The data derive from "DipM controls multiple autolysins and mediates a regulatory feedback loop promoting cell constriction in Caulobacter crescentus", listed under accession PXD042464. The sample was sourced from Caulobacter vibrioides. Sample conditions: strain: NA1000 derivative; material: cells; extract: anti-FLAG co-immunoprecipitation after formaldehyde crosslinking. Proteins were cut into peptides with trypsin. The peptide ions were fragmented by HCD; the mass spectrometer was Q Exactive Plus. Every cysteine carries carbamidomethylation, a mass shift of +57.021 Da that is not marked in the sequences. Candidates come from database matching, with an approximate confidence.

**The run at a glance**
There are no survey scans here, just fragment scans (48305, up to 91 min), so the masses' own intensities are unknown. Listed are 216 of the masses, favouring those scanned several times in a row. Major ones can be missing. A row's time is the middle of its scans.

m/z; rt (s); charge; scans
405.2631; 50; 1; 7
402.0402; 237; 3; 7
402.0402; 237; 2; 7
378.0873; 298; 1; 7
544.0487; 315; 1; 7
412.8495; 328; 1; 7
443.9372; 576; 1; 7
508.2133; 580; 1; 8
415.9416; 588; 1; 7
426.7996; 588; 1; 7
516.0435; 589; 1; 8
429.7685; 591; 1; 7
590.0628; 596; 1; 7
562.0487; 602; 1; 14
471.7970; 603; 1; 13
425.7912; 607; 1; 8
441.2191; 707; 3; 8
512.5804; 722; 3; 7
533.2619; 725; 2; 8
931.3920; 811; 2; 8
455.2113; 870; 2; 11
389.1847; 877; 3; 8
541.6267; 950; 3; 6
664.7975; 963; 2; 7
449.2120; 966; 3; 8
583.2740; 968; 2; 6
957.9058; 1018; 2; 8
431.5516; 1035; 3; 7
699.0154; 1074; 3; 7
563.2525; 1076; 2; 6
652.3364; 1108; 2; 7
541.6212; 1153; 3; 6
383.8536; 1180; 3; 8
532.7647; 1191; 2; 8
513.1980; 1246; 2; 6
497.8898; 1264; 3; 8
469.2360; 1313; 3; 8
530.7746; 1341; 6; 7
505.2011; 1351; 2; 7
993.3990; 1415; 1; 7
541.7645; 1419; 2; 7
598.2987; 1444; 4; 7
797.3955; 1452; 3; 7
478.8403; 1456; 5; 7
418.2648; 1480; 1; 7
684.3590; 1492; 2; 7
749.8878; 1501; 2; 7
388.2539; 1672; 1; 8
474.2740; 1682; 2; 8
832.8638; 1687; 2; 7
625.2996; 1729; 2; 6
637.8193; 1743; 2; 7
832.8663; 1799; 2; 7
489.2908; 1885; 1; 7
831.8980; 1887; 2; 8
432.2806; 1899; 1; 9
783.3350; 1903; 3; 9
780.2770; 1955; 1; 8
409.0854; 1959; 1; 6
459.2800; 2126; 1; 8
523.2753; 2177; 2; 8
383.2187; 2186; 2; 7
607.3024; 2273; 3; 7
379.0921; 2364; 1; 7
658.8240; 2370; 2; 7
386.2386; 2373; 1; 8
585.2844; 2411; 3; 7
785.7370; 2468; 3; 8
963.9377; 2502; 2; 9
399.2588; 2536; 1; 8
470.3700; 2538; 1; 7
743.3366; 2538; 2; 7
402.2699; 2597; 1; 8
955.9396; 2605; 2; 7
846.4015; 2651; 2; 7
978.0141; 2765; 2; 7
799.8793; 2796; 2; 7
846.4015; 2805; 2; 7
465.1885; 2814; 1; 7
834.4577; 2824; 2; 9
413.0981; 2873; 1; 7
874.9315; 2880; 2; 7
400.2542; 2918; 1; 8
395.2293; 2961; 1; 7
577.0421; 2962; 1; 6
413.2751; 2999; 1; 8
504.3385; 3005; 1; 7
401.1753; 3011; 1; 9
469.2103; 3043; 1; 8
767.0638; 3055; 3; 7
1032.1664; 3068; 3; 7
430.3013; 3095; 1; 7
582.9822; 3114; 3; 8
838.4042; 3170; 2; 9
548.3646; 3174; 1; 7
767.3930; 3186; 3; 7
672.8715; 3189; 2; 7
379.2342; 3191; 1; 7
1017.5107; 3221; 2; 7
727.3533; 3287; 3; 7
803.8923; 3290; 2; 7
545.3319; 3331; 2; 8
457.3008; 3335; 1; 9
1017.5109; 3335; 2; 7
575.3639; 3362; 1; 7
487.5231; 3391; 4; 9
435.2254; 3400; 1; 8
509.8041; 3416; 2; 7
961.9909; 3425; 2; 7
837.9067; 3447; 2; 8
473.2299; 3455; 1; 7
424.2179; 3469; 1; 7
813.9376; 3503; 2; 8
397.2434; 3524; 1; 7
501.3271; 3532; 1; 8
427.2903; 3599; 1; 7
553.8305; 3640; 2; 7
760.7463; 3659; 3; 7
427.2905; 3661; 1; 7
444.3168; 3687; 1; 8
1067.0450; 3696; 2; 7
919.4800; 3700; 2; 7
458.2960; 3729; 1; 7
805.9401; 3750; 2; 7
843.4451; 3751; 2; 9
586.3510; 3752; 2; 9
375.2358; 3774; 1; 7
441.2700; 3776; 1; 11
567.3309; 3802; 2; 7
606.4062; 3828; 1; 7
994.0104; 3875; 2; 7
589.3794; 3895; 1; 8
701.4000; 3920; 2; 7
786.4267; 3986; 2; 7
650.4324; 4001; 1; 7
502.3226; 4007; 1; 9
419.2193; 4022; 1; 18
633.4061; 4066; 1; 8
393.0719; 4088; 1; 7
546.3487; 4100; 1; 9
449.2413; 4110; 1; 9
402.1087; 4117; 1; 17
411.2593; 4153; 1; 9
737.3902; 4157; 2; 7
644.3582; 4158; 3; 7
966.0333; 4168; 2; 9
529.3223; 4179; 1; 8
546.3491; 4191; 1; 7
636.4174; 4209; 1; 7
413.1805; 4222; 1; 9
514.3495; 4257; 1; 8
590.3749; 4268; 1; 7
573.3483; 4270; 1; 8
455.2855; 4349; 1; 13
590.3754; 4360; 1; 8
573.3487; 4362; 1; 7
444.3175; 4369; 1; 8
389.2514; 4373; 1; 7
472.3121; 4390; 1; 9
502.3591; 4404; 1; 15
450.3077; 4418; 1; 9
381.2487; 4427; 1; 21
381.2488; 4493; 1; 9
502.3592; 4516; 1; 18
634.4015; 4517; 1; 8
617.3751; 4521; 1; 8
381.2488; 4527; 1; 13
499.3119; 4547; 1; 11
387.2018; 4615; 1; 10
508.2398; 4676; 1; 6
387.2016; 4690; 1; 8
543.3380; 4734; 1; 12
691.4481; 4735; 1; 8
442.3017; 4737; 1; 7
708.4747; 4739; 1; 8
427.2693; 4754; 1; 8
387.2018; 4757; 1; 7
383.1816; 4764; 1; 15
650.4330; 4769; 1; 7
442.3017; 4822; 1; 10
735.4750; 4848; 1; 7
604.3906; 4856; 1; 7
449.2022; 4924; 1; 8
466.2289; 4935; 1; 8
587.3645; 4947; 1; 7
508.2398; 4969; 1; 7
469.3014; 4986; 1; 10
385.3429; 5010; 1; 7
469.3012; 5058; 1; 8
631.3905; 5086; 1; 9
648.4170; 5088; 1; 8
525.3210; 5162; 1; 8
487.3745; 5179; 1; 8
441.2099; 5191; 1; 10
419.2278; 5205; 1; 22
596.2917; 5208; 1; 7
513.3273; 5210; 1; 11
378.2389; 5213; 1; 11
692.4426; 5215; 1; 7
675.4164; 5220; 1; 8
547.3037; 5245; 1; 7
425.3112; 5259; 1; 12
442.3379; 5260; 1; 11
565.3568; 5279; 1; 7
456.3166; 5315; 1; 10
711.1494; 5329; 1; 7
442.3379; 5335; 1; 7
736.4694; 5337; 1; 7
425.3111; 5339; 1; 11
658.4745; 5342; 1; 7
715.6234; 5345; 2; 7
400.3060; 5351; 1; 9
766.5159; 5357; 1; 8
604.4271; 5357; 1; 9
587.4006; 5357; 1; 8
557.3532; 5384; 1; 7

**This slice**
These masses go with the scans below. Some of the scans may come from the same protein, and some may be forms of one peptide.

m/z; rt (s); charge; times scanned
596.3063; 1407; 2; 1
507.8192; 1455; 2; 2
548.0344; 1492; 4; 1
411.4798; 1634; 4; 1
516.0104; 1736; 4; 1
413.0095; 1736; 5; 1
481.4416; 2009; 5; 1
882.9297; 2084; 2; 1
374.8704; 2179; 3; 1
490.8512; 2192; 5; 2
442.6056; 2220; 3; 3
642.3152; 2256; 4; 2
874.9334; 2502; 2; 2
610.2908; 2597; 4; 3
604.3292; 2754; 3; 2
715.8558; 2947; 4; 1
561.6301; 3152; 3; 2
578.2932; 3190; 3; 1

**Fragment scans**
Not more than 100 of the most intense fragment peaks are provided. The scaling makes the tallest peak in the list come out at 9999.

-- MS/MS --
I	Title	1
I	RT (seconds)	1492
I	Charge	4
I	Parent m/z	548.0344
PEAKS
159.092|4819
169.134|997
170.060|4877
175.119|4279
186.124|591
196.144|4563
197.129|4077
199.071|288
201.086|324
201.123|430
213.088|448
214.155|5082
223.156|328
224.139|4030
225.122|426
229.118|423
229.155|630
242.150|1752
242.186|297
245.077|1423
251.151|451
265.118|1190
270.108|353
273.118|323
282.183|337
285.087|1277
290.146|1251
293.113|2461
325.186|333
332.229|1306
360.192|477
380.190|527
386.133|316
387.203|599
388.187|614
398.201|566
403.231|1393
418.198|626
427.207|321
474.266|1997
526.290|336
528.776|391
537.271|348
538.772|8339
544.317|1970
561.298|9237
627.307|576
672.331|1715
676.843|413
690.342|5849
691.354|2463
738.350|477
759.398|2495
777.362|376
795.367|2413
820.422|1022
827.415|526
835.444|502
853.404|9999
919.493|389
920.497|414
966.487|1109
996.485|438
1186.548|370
Assignments: 332.229 (y3 +GKK), 544.317 (y5 +PD), 820.422 (y7 +EF), 919.493 (y8 +V), 528.776 (y9^2 +H), 759.398 (y13^2), 672.331 (b5), 526.290 (y5-H2O), 627.307 (b10-NH3^2), 676.843 (b11-NH3^2), 159.092 (imm(W)), 920.497 (y8+i)
Rank 1: WDEIKPQVHHVEFPDGKK
Confidence: high, 90%
Probable co-eluting peptide: QLYESALDR (2+, m/z 547.78): 175.119 (y1), 242.150 (b2), 290.146 (y2), 403.231 (y3), 474.266 (y4), 561.298 (y5), 690.342 (y6), 853.404 (y7), 966.487 (y8)

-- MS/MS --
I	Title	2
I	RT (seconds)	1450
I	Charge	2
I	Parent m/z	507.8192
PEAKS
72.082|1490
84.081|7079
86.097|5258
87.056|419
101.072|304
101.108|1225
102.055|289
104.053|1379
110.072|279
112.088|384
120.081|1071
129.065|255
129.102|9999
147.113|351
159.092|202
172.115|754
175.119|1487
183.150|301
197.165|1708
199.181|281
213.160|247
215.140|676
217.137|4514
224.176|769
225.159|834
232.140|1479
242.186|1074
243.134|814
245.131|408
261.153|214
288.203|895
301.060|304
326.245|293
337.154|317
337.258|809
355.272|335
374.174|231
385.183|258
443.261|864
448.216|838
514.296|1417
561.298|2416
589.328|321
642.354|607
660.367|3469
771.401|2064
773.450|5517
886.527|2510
Assignments: 175.119 (y1 +R), 232.140 (y2 +G), 448.216 (y4 +SE), 561.298 (y5 +L), 660.367 (y6 +V), 773.450 (y7 +I), 886.527 (y8 +L), 242.186 (b2 +KL), 355.272 (b3 +I), 642.354 (y6-H2O), 224.176 (b2-H2O), 225.159 (b2-NH3), 337.258 (b3-H2O), 101.108 (a1), 213.160 (internal IV), 326.245 (internal LIV), 72.082 (imm(V)), 84.081 (imm(K-NH3)), 86.097 (imm(L/I)), 102.055 (imm(E)), 112.088 (imm(R-NH3))
Rank 1: KLIVLSEGR
Confidence: very high, 99%

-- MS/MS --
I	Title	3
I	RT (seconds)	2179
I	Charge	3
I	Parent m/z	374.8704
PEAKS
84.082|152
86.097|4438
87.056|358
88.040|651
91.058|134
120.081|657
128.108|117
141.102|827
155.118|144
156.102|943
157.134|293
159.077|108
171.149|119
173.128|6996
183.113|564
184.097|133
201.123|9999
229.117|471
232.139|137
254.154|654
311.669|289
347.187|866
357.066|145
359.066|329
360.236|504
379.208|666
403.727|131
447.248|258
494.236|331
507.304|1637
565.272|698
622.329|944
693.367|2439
Assignments: 360.236 (y3 +GRK), 507.304 (y4 +F), 254.154 (y4^2), 622.329 (y5 +D), 311.669 (y5^2), 693.367 (y6 +A), 347.187 (y6^2), 403.727 (y7^2 +L), 447.248 (y8^2 +S), 229.117 (b2 +DI), 88.040 (a1), 201.123 (a2), 84.082 (imm(K-NH3)), 86.097 (imm(L/I)), 120.081 (imm(F))
Rank 1: DISLADFGRK isolated at M+1
Confidence: very high, 99%

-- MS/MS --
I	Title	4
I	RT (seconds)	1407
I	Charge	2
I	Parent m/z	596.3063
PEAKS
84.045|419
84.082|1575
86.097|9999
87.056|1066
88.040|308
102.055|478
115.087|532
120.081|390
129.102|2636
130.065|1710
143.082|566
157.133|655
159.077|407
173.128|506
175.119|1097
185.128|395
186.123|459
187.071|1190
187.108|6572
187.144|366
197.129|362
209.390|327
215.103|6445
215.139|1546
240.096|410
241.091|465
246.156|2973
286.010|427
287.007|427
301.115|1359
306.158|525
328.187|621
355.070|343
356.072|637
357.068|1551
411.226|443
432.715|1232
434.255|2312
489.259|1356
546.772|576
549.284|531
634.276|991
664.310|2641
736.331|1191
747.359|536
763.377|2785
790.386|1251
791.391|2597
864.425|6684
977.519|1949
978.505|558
Assignments: 434.255 (y3 +MRK), 549.284 (y4 +D), 664.310 (y5 +D), 763.377 (y6 +V), 864.425 (y7 +T), 432.715 (y7^2), 977.519 (y8 +I), 489.259 (y8^2), 215.103 (b2 +DV), 328.187 (b3 +I), 129.102 (y1-H2O), 411.226 (b4-H2O), 88.040 (a1), 187.108 (a2), 187.144 (internal IT-CO), 197.129 (internal IT-H2O), 215.139 (internal IT), 84.082 (imm(K-NH3)), 86.097 (imm(L/I))
Rank 1: DVITVDDMRK
Confidence: very high, 99%

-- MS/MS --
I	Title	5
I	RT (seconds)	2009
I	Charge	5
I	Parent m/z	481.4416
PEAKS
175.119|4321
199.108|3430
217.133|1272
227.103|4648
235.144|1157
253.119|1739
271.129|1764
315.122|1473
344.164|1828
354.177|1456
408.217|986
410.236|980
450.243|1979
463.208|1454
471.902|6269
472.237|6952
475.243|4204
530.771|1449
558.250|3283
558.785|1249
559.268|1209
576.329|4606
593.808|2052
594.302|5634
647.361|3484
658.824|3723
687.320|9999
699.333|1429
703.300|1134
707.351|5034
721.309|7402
Assignments: 175.119 (y1 +R), 475.243 (y3 +HY), 687.320 (y5 +PD), 344.164 (y5^2), 408.217 (y6^2 +K), 558.785 (y9^2 +GPF), 594.302 (y10^2 +A), 658.824 (y11^2 +E), 707.351 (y12^2 +P), 471.902 (y12^3), 558.250 (b5), 721.309 (b6 +Y), 227.103 (b2-NH3), 354.177 (b3-H2O), 703.300 (b6-H2O), 472.237 (y12^3+i)
Rank 1: KDQADYIGVPEAGPFKPDHYR
Confidence: very high, 99%

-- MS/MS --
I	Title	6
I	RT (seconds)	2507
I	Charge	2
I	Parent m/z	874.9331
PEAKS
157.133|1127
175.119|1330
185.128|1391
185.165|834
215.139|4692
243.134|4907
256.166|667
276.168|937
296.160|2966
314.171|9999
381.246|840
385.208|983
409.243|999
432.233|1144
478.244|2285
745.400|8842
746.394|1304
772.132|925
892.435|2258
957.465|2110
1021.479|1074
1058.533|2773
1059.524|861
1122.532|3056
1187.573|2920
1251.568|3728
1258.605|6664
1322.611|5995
Assignments: 175.119 (y1 +R), 276.168 (y2 +T), 478.244 (y4 +MA), 745.400 (y7 +PGL), 892.435 (y8 +M[Oxidation]), 1021.479 (y9 +E), 1122.532 (y10 +T), 1251.568 (y11 +E), 1322.611 (y12 +A), 243.134 (b2 +EI), 314.171 (b3 +A), 1058.533 (y10-CH4SO), 1187.573 (y11-CH4SO), 1258.605 (y12-CH4SO), 296.160 (b3-H2O), 409.243 (b4-H2O), 215.139 (a2), 157.133 (internal IA-CO), 185.128 (internal IA), 256.166 (internal AIA), 385.208 (internal AIAE)
Rank 1: EIAIAETEM[Oxidation]PGLMATR
Confidence: very high, 99%

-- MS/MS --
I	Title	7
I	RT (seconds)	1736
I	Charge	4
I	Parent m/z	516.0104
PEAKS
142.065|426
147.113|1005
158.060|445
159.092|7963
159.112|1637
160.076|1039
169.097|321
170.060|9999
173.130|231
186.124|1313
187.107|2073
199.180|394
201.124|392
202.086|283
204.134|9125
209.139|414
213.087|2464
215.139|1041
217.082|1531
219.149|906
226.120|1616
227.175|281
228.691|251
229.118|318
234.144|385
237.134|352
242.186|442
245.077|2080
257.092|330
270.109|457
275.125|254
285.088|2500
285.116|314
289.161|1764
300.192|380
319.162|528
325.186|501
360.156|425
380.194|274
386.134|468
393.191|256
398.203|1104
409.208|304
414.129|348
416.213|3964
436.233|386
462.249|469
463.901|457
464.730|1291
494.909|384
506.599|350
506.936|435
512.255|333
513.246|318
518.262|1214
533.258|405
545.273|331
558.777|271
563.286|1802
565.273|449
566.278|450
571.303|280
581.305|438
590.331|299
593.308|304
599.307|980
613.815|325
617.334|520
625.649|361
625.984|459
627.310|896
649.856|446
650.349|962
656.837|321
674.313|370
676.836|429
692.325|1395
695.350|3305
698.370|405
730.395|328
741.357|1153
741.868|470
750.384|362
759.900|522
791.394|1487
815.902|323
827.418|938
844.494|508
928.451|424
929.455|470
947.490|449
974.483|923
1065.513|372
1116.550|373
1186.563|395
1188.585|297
Compared with scan 1, this peptide measures about 128.10 Da lighter. Shifted by that mass, divided by the ion's charge: scan 1's y3 to 204.134 (y2 here), y5 to 416.213 (y4 here), y7 to 692.325 (y6 here), y8 to 791.394 (y7 here), y9^2 to 464.730 (y8^2 here).
Assignments: 147.113 (y1 +K), 204.134 (y2 +G), 319.162 (y3 +D), 416.213 (y4 +P), 563.286 (y5 +F), 692.325 (y6 +E), 791.394 (y7 +V), 928.451 (y8 +H), 464.730 (y8^2), 1065.513 (y9 +H), 533.258 (y9^2), 695.350 (y12^2 +PQV), 463.901 (y12^3), 506.599 (y13^3 +K), 625.649 (y16^3 +DEI), 929.455 (b15^2), 186.124 (y2-H2O), 187.107 (y2-NH3), 398.203 (y4-H2O), 545.273 (y5-H2O), 674.313 (y6-H2O), 750.384 (y13-H2O^2), 1116.550 (b9-NH3), 558.777 (b9-NH3^2), 627.310 (b10-NH3^2), 676.836 (b11-NH3^2), 741.357 (b12-NH3^2), 201.124 (internal VE-CO), 209.139 (internal VH-CO), 213.087 (internal PD), 217.082 (internal DE-CO), 226.120 (internal PQ), 229.118 (internal VE), 237.134 (internal VH), 242.186 (internal IK), 245.077 (internal DE), 270.109 (internal PDG), 275.125 (internal HH), 325.186 (internal PQV), 360.156 (internal FPD), 462.249 (internal PQVH), 513.246 (internal HVEF), 599.307 (internal PQVHH), 698.370 (internal PQVHHV), 159.092 (imm(W)), 506.936 (y13^3+i), 625.984 (y16^3+i)
Rank 1: WDEIKPQVHHVEFPDGK
Confidence: very high, 99%

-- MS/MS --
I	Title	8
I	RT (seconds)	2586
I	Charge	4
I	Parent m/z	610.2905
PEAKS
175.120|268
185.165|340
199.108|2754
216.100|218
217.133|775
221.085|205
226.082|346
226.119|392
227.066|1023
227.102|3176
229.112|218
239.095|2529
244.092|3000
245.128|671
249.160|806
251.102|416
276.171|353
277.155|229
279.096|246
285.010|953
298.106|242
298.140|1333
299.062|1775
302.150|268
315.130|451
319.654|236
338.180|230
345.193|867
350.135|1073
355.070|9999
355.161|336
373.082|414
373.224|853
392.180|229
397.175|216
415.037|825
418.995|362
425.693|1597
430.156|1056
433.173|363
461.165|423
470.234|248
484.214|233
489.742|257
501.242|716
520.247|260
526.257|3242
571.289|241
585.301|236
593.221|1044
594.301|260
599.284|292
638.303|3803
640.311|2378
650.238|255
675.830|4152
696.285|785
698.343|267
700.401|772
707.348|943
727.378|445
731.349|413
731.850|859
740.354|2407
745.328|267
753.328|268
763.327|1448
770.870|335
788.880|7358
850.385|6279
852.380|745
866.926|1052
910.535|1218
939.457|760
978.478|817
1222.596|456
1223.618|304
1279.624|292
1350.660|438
Assignments: 338.180 (y2 +RY), 501.242 (y3 +Y), 638.303 (y4 +H), 319.654 (y4^2), 753.328 (y5 +D), 850.385 (y6 +P), 425.693 (y6^2), 978.478 (y7 +K), 489.742 (y7^2), 1222.596 (y9 +PF), 1279.624 (y10 +G), 640.311 (y10^2), 1350.660 (y11 +A), 675.830 (y11^2), 740.354 (y12^2 +E), 788.880 (y13^2 +P), 526.257 (y13^3), 866.926 (y15^2 +GV), 244.092 (b2 +DQ), 315.130 (b3 +A), 430.156 (b4 +D), 593.221 (b5 +Y), 763.327 (b7 +IG), 484.214 (y3-NH3), 731.349 (y12-H2O^2), 731.850 (y12-NH3^2), 226.082 (b2-H2O), 227.066 (b2-NH3), 298.106 (b3-NH3), 216.100 (a2), 199.108 (internal PE-CO), 217.133 (internal PF-CO), 226.119 (internal AGP), 227.102 (internal PE), 245.128 (internal PF), 249.160 (internal YI-CO), 251.102 (internal DY-CO), 276.171 (internal FK), 277.155 (internal YI), 279.096 (internal DY), 298.140 (internal PEA), 302.150 (internal GPF), 350.135 (internal ADY), 355.161 (internal PEAG), 373.224 (internal PFK), 392.180 (internal DYI), 585.301 (internal PFKPD), 599.284 (internal PEAGPF)
Rank 1: DQADYIGVPEAGPFKPDHYRY
Confidence: very high, 99%

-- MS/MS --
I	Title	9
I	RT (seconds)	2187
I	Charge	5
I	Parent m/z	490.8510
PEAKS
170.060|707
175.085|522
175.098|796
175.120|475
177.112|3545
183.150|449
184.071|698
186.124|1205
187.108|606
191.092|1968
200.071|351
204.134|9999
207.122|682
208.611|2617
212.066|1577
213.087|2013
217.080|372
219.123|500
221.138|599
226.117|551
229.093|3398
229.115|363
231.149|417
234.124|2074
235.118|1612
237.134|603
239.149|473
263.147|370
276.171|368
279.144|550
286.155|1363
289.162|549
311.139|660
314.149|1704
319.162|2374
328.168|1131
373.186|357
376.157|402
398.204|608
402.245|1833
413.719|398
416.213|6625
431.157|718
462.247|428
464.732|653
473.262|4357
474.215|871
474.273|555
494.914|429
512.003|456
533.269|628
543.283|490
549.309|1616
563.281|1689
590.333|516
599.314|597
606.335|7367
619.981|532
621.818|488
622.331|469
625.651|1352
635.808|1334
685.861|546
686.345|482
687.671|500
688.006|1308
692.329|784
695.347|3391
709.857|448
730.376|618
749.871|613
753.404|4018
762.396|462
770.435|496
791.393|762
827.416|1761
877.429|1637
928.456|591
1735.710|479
Against scan 7, the neutral mass is about 389.21 Da heavier. Recurring here: that scan's y4, y5, y6, y7, y8, y8^2, y12^2 and y16^3.
Assignments: 204.134 (y2 +GK), 319.162 (y3 +D), 416.213 (y4 +P), 208.611 (y4^2), 563.281 (y5 +F), 692.329 (y6 +E), 791.393 (y7 +V), 928.456 (y8 +H), 464.732 (y8^2), 695.347 (y12^2), 625.651 (y16^3), 687.671 (y17^3 +W), 730.376 (y18^3 +K), 186.124 (y2-H2O), 187.108 (y2-NH3), 398.204 (y4-H2O), 686.345 (y12-H2O^2), 373.186 (b3-NH3), 234.124 (a2), 431.157 (internal WDE), 462.247 (internal FKW), 473.262 (internal VHHV)
Rank 1: NFKWDEIKPQVHHVEFPDGK
Confidence: very high, 99%

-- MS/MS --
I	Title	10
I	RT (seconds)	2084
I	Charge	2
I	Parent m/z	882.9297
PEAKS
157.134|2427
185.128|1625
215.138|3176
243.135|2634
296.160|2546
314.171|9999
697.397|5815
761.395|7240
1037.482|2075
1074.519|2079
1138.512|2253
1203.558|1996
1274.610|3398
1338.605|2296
Relative to scan 6, the neutral mass is about 15.99 Da heavier. Recurring here: that scan's b2 and b3. Moved by the same mass: that scan's y7 to 761.395, y9 to 1037.482, y10 to 1138.512, y12 to 1338.605.
Assignments: 761.395 (y7), 1037.482 (y9 +EM[Oxidation]), 1138.512 (y10 +T), 1338.605 (y12 +AE), 243.135 (b2 +EI), 314.171 (b3 +A), 697.397 (y7-CH4SO), 1274.610 (y12-CH4SO), 296.160 (b3-H2O), 215.138 (a2), 157.134 (internal IA-CO), 185.128 (internal IA)
Rank 1: EIAIAETEM[Oxidation]PGLM[Oxidation]ATR
Confidence: high, 90%

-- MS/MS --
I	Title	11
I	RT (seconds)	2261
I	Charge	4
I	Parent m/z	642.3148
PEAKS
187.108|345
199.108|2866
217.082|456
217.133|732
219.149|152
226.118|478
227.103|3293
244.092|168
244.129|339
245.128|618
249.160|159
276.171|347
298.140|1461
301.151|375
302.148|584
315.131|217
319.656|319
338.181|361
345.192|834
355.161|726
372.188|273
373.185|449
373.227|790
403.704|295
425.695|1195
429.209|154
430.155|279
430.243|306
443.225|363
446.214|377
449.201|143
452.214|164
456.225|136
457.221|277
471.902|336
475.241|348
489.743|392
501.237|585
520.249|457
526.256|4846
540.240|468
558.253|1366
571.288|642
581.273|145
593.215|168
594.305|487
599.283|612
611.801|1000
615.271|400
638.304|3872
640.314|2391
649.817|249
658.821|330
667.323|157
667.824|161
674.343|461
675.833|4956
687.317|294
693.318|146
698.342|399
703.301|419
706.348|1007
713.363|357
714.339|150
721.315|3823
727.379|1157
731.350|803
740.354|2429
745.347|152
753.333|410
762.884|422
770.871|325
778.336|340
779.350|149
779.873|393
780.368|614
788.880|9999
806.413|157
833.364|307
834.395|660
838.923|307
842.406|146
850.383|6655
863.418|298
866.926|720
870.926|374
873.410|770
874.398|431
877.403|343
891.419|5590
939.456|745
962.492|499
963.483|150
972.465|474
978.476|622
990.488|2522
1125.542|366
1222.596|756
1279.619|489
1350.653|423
Compared with scan 8, this peptide measures about 128.10 Da heavier. Recurring here: that scan's y10, y10^2, y11, y11^2, y12^2, y13^2, y13^3 and y15^2. Shifted by that mass: scan 8's b2 to 372.188 (b3 here), b3 to 443.225 (b4 here), b4 to 558.253 (b5 here), b5 to 721.315 (b6 here), b7 to 891.419 (b8 here).
Assignments: 338.181 (y2 +RY), 638.304 (y4 +HY), 319.656 (y4^2), 753.333 (y5 +D), 850.383 (y6 +P), 425.695 (y6^2), 978.476 (y7 +K), 489.743 (y7^2), 1125.542 (y8 +F), 1222.596 (y9 +P), 611.801 (y9^2), 1279.619 (y10 +G), 640.314 (y10^2), 1350.653 (y11 +A), 675.833 (y11^2), 740.354 (y12^2 +E), 788.880 (y13^2 +P), 526.256 (y13^3), 866.926 (y15^2 +GV), 244.129 (b2 +KD), 372.188 (b3 +Q), 443.225 (b4 +A), 558.253 (b5 +D), 721.315 (b6 +Y), 834.395 (b7 +I), 891.419 (b8 +G), 446.214 (b8^2), 990.488 (b9 +V), 833.364 (y6-NH3), 667.323 (y11-NH3^2), 731.350 (y12-H2O^2), 779.873 (y13-H2O^2), 780.368 (y13-NH3^2), 226.118 (b2-H2O), 227.103 (b2-NH3), 355.161 (b3-NH3), 540.240 (b5-H2O), 703.301 (b6-H2O), 873.410 (b8-H2O), 874.398 (b8-NH3), 693.318 (a6), 962.492 (a9), 217.133 (internal PF-CO), 244.092 (internal DQ), 245.128 (internal PF), 276.171 (internal FK), 298.140 (internal PEA), 302.148 (internal GPF), 315.131 (internal DQA), 373.185 (internal AGPF), 430.155 (internal DQAD), 430.243 (internal GPFK), 449.201 (internal DYIG), 452.214 (internal PEAGP), 599.283 (internal PEAGPF), 667.824 (y11-NH3^2+i)
Rank 1: KDQADYIGVPEAGPFKPDHYRY
Confidence: very high, 99%

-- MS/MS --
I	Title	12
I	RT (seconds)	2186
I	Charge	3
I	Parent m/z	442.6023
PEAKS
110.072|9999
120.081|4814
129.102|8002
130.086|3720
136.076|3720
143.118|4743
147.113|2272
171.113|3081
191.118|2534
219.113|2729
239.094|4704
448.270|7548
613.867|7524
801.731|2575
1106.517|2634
Assignments: 147.113 (y1 +K), 448.270 (y8^2), 613.867 (y11^2 +AFL), 171.113 (b2 +VA), 129.102 (y1-H2O), 130.086 (y1-NH3), 143.118 (a2), 191.118 (internal AF-CO), 219.113 (internal AF), 110.072 (imm(H)), 120.081 (imm(F))
Rank 1: VAFLHLEKLGAK
Confidence: high, 90%

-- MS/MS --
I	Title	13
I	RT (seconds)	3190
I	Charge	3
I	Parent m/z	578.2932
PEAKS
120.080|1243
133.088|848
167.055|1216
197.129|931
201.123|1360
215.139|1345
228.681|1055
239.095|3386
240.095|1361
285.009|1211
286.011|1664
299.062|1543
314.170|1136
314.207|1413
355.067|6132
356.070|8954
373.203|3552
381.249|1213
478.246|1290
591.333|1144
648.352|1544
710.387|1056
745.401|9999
Compared with scan 6, the neutral mass is about 15.99 Da lighter. Shared peaks include that scan's b3, y4 and y7.
Assignments: 478.246 (y4), 591.333 (y5 +L), 648.352 (y6 +G), 745.401 (y7 +P), 373.203 (y7^2), 314.170 (b3 +EIA), 215.139 (a2)
Rank 1: EIAIAETEMPGLMATR
Confidence: high, 90%

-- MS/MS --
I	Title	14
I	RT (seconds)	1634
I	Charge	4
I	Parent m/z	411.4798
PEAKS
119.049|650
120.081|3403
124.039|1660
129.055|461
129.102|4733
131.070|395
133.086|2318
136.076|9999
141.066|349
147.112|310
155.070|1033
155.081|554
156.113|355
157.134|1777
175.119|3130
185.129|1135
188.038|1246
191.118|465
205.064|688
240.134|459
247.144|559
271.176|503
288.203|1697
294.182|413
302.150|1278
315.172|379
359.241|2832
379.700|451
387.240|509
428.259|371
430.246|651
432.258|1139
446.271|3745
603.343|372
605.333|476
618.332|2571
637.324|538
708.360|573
Assignments: 175.119 (y1 +R), 288.203 (y2 +I), 359.241 (y3 +A), 446.271 (y4 +S), 605.333 (b5), 271.176 (y2-NH3), 428.259 (y4-H2O), 387.240 (b3-H2O), 155.081 (internal PG), 157.134 (internal LA-CO), 185.129 (internal LA), 302.150 (internal PGF), 430.246 (internal KPGF), 120.081 (imm(F)), 136.076 (imm(Y))
Rank 1: KYLAEKPGFYSAIR
Confidence: high, 90%

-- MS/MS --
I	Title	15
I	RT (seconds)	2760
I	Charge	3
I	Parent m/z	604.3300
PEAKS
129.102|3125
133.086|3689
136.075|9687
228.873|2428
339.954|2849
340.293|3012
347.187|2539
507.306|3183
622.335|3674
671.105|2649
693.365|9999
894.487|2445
Assignments: 507.306 (y4), 622.335 (y5 +D), 693.365 (y6 +A), 347.187 (y6^2), 129.102 (y1-H2O), 136.075 (imm(Y))
Rank 1: ADYIVKDISLADFGRK
Confidence: low, 60%

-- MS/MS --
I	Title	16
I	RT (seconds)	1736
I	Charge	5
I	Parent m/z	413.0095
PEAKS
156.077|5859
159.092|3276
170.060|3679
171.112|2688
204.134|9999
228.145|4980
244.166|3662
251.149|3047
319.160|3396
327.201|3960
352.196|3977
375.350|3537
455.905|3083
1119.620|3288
Assignments: 204.134 (y2 +GK), 319.160 (y3 +D), 159.092 (imm(W))
Rank 1: WDEIKPQVHHVEFPDGK
Confidence: low, 60%

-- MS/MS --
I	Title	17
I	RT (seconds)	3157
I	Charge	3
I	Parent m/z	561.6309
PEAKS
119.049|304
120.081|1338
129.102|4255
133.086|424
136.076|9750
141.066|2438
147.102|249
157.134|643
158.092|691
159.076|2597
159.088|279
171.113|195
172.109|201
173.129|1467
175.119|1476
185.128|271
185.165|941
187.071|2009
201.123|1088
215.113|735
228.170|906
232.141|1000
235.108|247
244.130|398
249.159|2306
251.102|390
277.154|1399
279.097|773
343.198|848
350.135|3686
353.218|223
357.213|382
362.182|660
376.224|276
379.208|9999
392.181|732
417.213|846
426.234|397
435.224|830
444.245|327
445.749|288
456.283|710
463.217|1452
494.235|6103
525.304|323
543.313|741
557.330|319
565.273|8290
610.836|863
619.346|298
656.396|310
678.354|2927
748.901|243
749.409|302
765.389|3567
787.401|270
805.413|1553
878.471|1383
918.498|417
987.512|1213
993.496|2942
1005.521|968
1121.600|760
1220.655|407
Assignments: 175.119 (y1 +R), 232.141 (y2 +G), 379.208 (y3 +F), 494.235 (y4 +D), 565.273 (y5 +A), 678.354 (y6 +L), 765.389 (y7 +S), 878.471 (y8 +I), 993.496 (y9 +D), 1121.600 (y10 +K), 1220.655 (y11 +V), 610.836 (y11^2), 748.901 (y13^2 +YI), 187.071 (b2 +AD), 350.135 (b3 +Y), 463.217 (b4 +I), 805.413 (b7 +VKD), 918.498 (b8 +I), 1005.521 (b9 +S), 158.092 (y1-NH3), 215.113 (y2-NH3), 362.182 (y3-NH3), 787.401 (b7-H2O), 987.512 (b9-H2O), 159.076 (a2), 435.224 (a4), 157.134 (internal LA-CO), 173.129 (internal IS-CO), 185.128 (internal LA), 201.123 (internal IS), 228.170 (internal VK), 244.130 (internal KD), 249.159 (internal YI-CO), 251.102 (internal DY-CO), 277.154 (internal YI), 279.097 (internal DY), 343.198 (internal VKD), 357.213 (internal KDI), 376.224 (internal YIV), 392.181 (internal DYI), 444.245 (internal KDIS), 456.283 (internal IVKD), 120.081 (imm(F)), 136.076 (imm(Y)), 749.409 (y13^2+i)
Rank 1: ADYIVKDISLADFGR
Confidence: very high, 99%

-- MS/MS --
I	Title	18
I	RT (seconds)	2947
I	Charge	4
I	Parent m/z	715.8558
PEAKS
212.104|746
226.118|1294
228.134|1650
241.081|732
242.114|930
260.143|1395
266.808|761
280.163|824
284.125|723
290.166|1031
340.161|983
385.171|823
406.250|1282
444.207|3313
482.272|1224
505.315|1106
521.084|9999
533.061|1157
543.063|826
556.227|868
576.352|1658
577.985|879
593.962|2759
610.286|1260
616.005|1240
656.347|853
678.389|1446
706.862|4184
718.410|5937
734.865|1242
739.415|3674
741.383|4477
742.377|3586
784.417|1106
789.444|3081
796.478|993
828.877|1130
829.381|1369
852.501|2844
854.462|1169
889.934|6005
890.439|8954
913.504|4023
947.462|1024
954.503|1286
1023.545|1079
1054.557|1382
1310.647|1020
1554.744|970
Assignments: 406.250 (y3 +MKK), 505.315 (y4 +V), 576.352 (y5 +A), 739.415 (y6 +Y), 852.501 (y7 +L), 1310.647 (y11), 889.934 (y15^2), 444.207 (b4), 741.383 (b7 +PSI), 854.462 (b8 +L), 280.163 (y5-NH3^2), 610.286 (b6-H2O), 340.161 (internal NPQ), 890.439 (y15^2+i)
Rank 1: AEKDPSILNNPQNEEEEALYAVMKK
Confidence: high, 90%
Probable co-eluting peptide: DRPLPVFGTAKPGETVTASFAGQTLTAK (4+, m/z 715.89): 482.272 (b4), 678.389 (b6), 718.410 (y7), 789.444 (y8), 1023.545 (y10)

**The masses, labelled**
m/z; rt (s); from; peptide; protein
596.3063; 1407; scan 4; DVITVDDMRK; ahcY
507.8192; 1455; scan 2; KLIVLSEGR; ahcY
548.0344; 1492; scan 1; WDEIKPQVHHVEFPDGKK; ahcY
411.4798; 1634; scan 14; KYLAEKPGFYSAIR; ahcY
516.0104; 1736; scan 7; WDEIKPQVHHVEFPDGK; ahcY
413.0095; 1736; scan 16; WDEIKPQVHHVEFPDGK (uncertain); ahcY, if the peptide is right
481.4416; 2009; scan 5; KDQADYIGVPEAGPFKPDHYR; ahcY
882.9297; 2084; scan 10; EIAIAETEM[Oxidation]PGLM[Oxidation]ATR; ahcY
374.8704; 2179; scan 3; DISLADFGRK isolated at M+1; ahcY
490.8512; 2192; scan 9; NFKWDEIKPQVHHVEFPDGK; ahcY
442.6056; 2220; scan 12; VAFLHLEKLGAK; ahcY
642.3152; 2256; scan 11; KDQADYIGVPEAGPFKPDHYRY; ahcY
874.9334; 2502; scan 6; EIAIAETEM[Oxidation]PGLMATR; ahcY
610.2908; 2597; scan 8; DQADYIGVPEAGPFKPDHYRY; ahcY
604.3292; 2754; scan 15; ADYIVKDISLADFGRK (uncertain); ahcY, if the peptide is right
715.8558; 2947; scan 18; AEKDPSILNNPQNEEEEALYAVMKK; ahcY
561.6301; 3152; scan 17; ADYIVKDISLADFGR; ahcY
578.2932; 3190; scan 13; EIAIAETEMPGLMATR; ahcY

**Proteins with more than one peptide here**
- Scans 1, 2, 3, 4, 5, 6, 7, 8, 9, 10, 11, 12, 13, 14, 17 and 18: 14 peptides of Adenosylhomocysteinase (ahcY, Q9ABH0). These scans cover residues 2-33, 143-180, 313-322, 346-374, 425-436 and 442-463 of its 463 residues. Scans 15 and 16 may belong here too.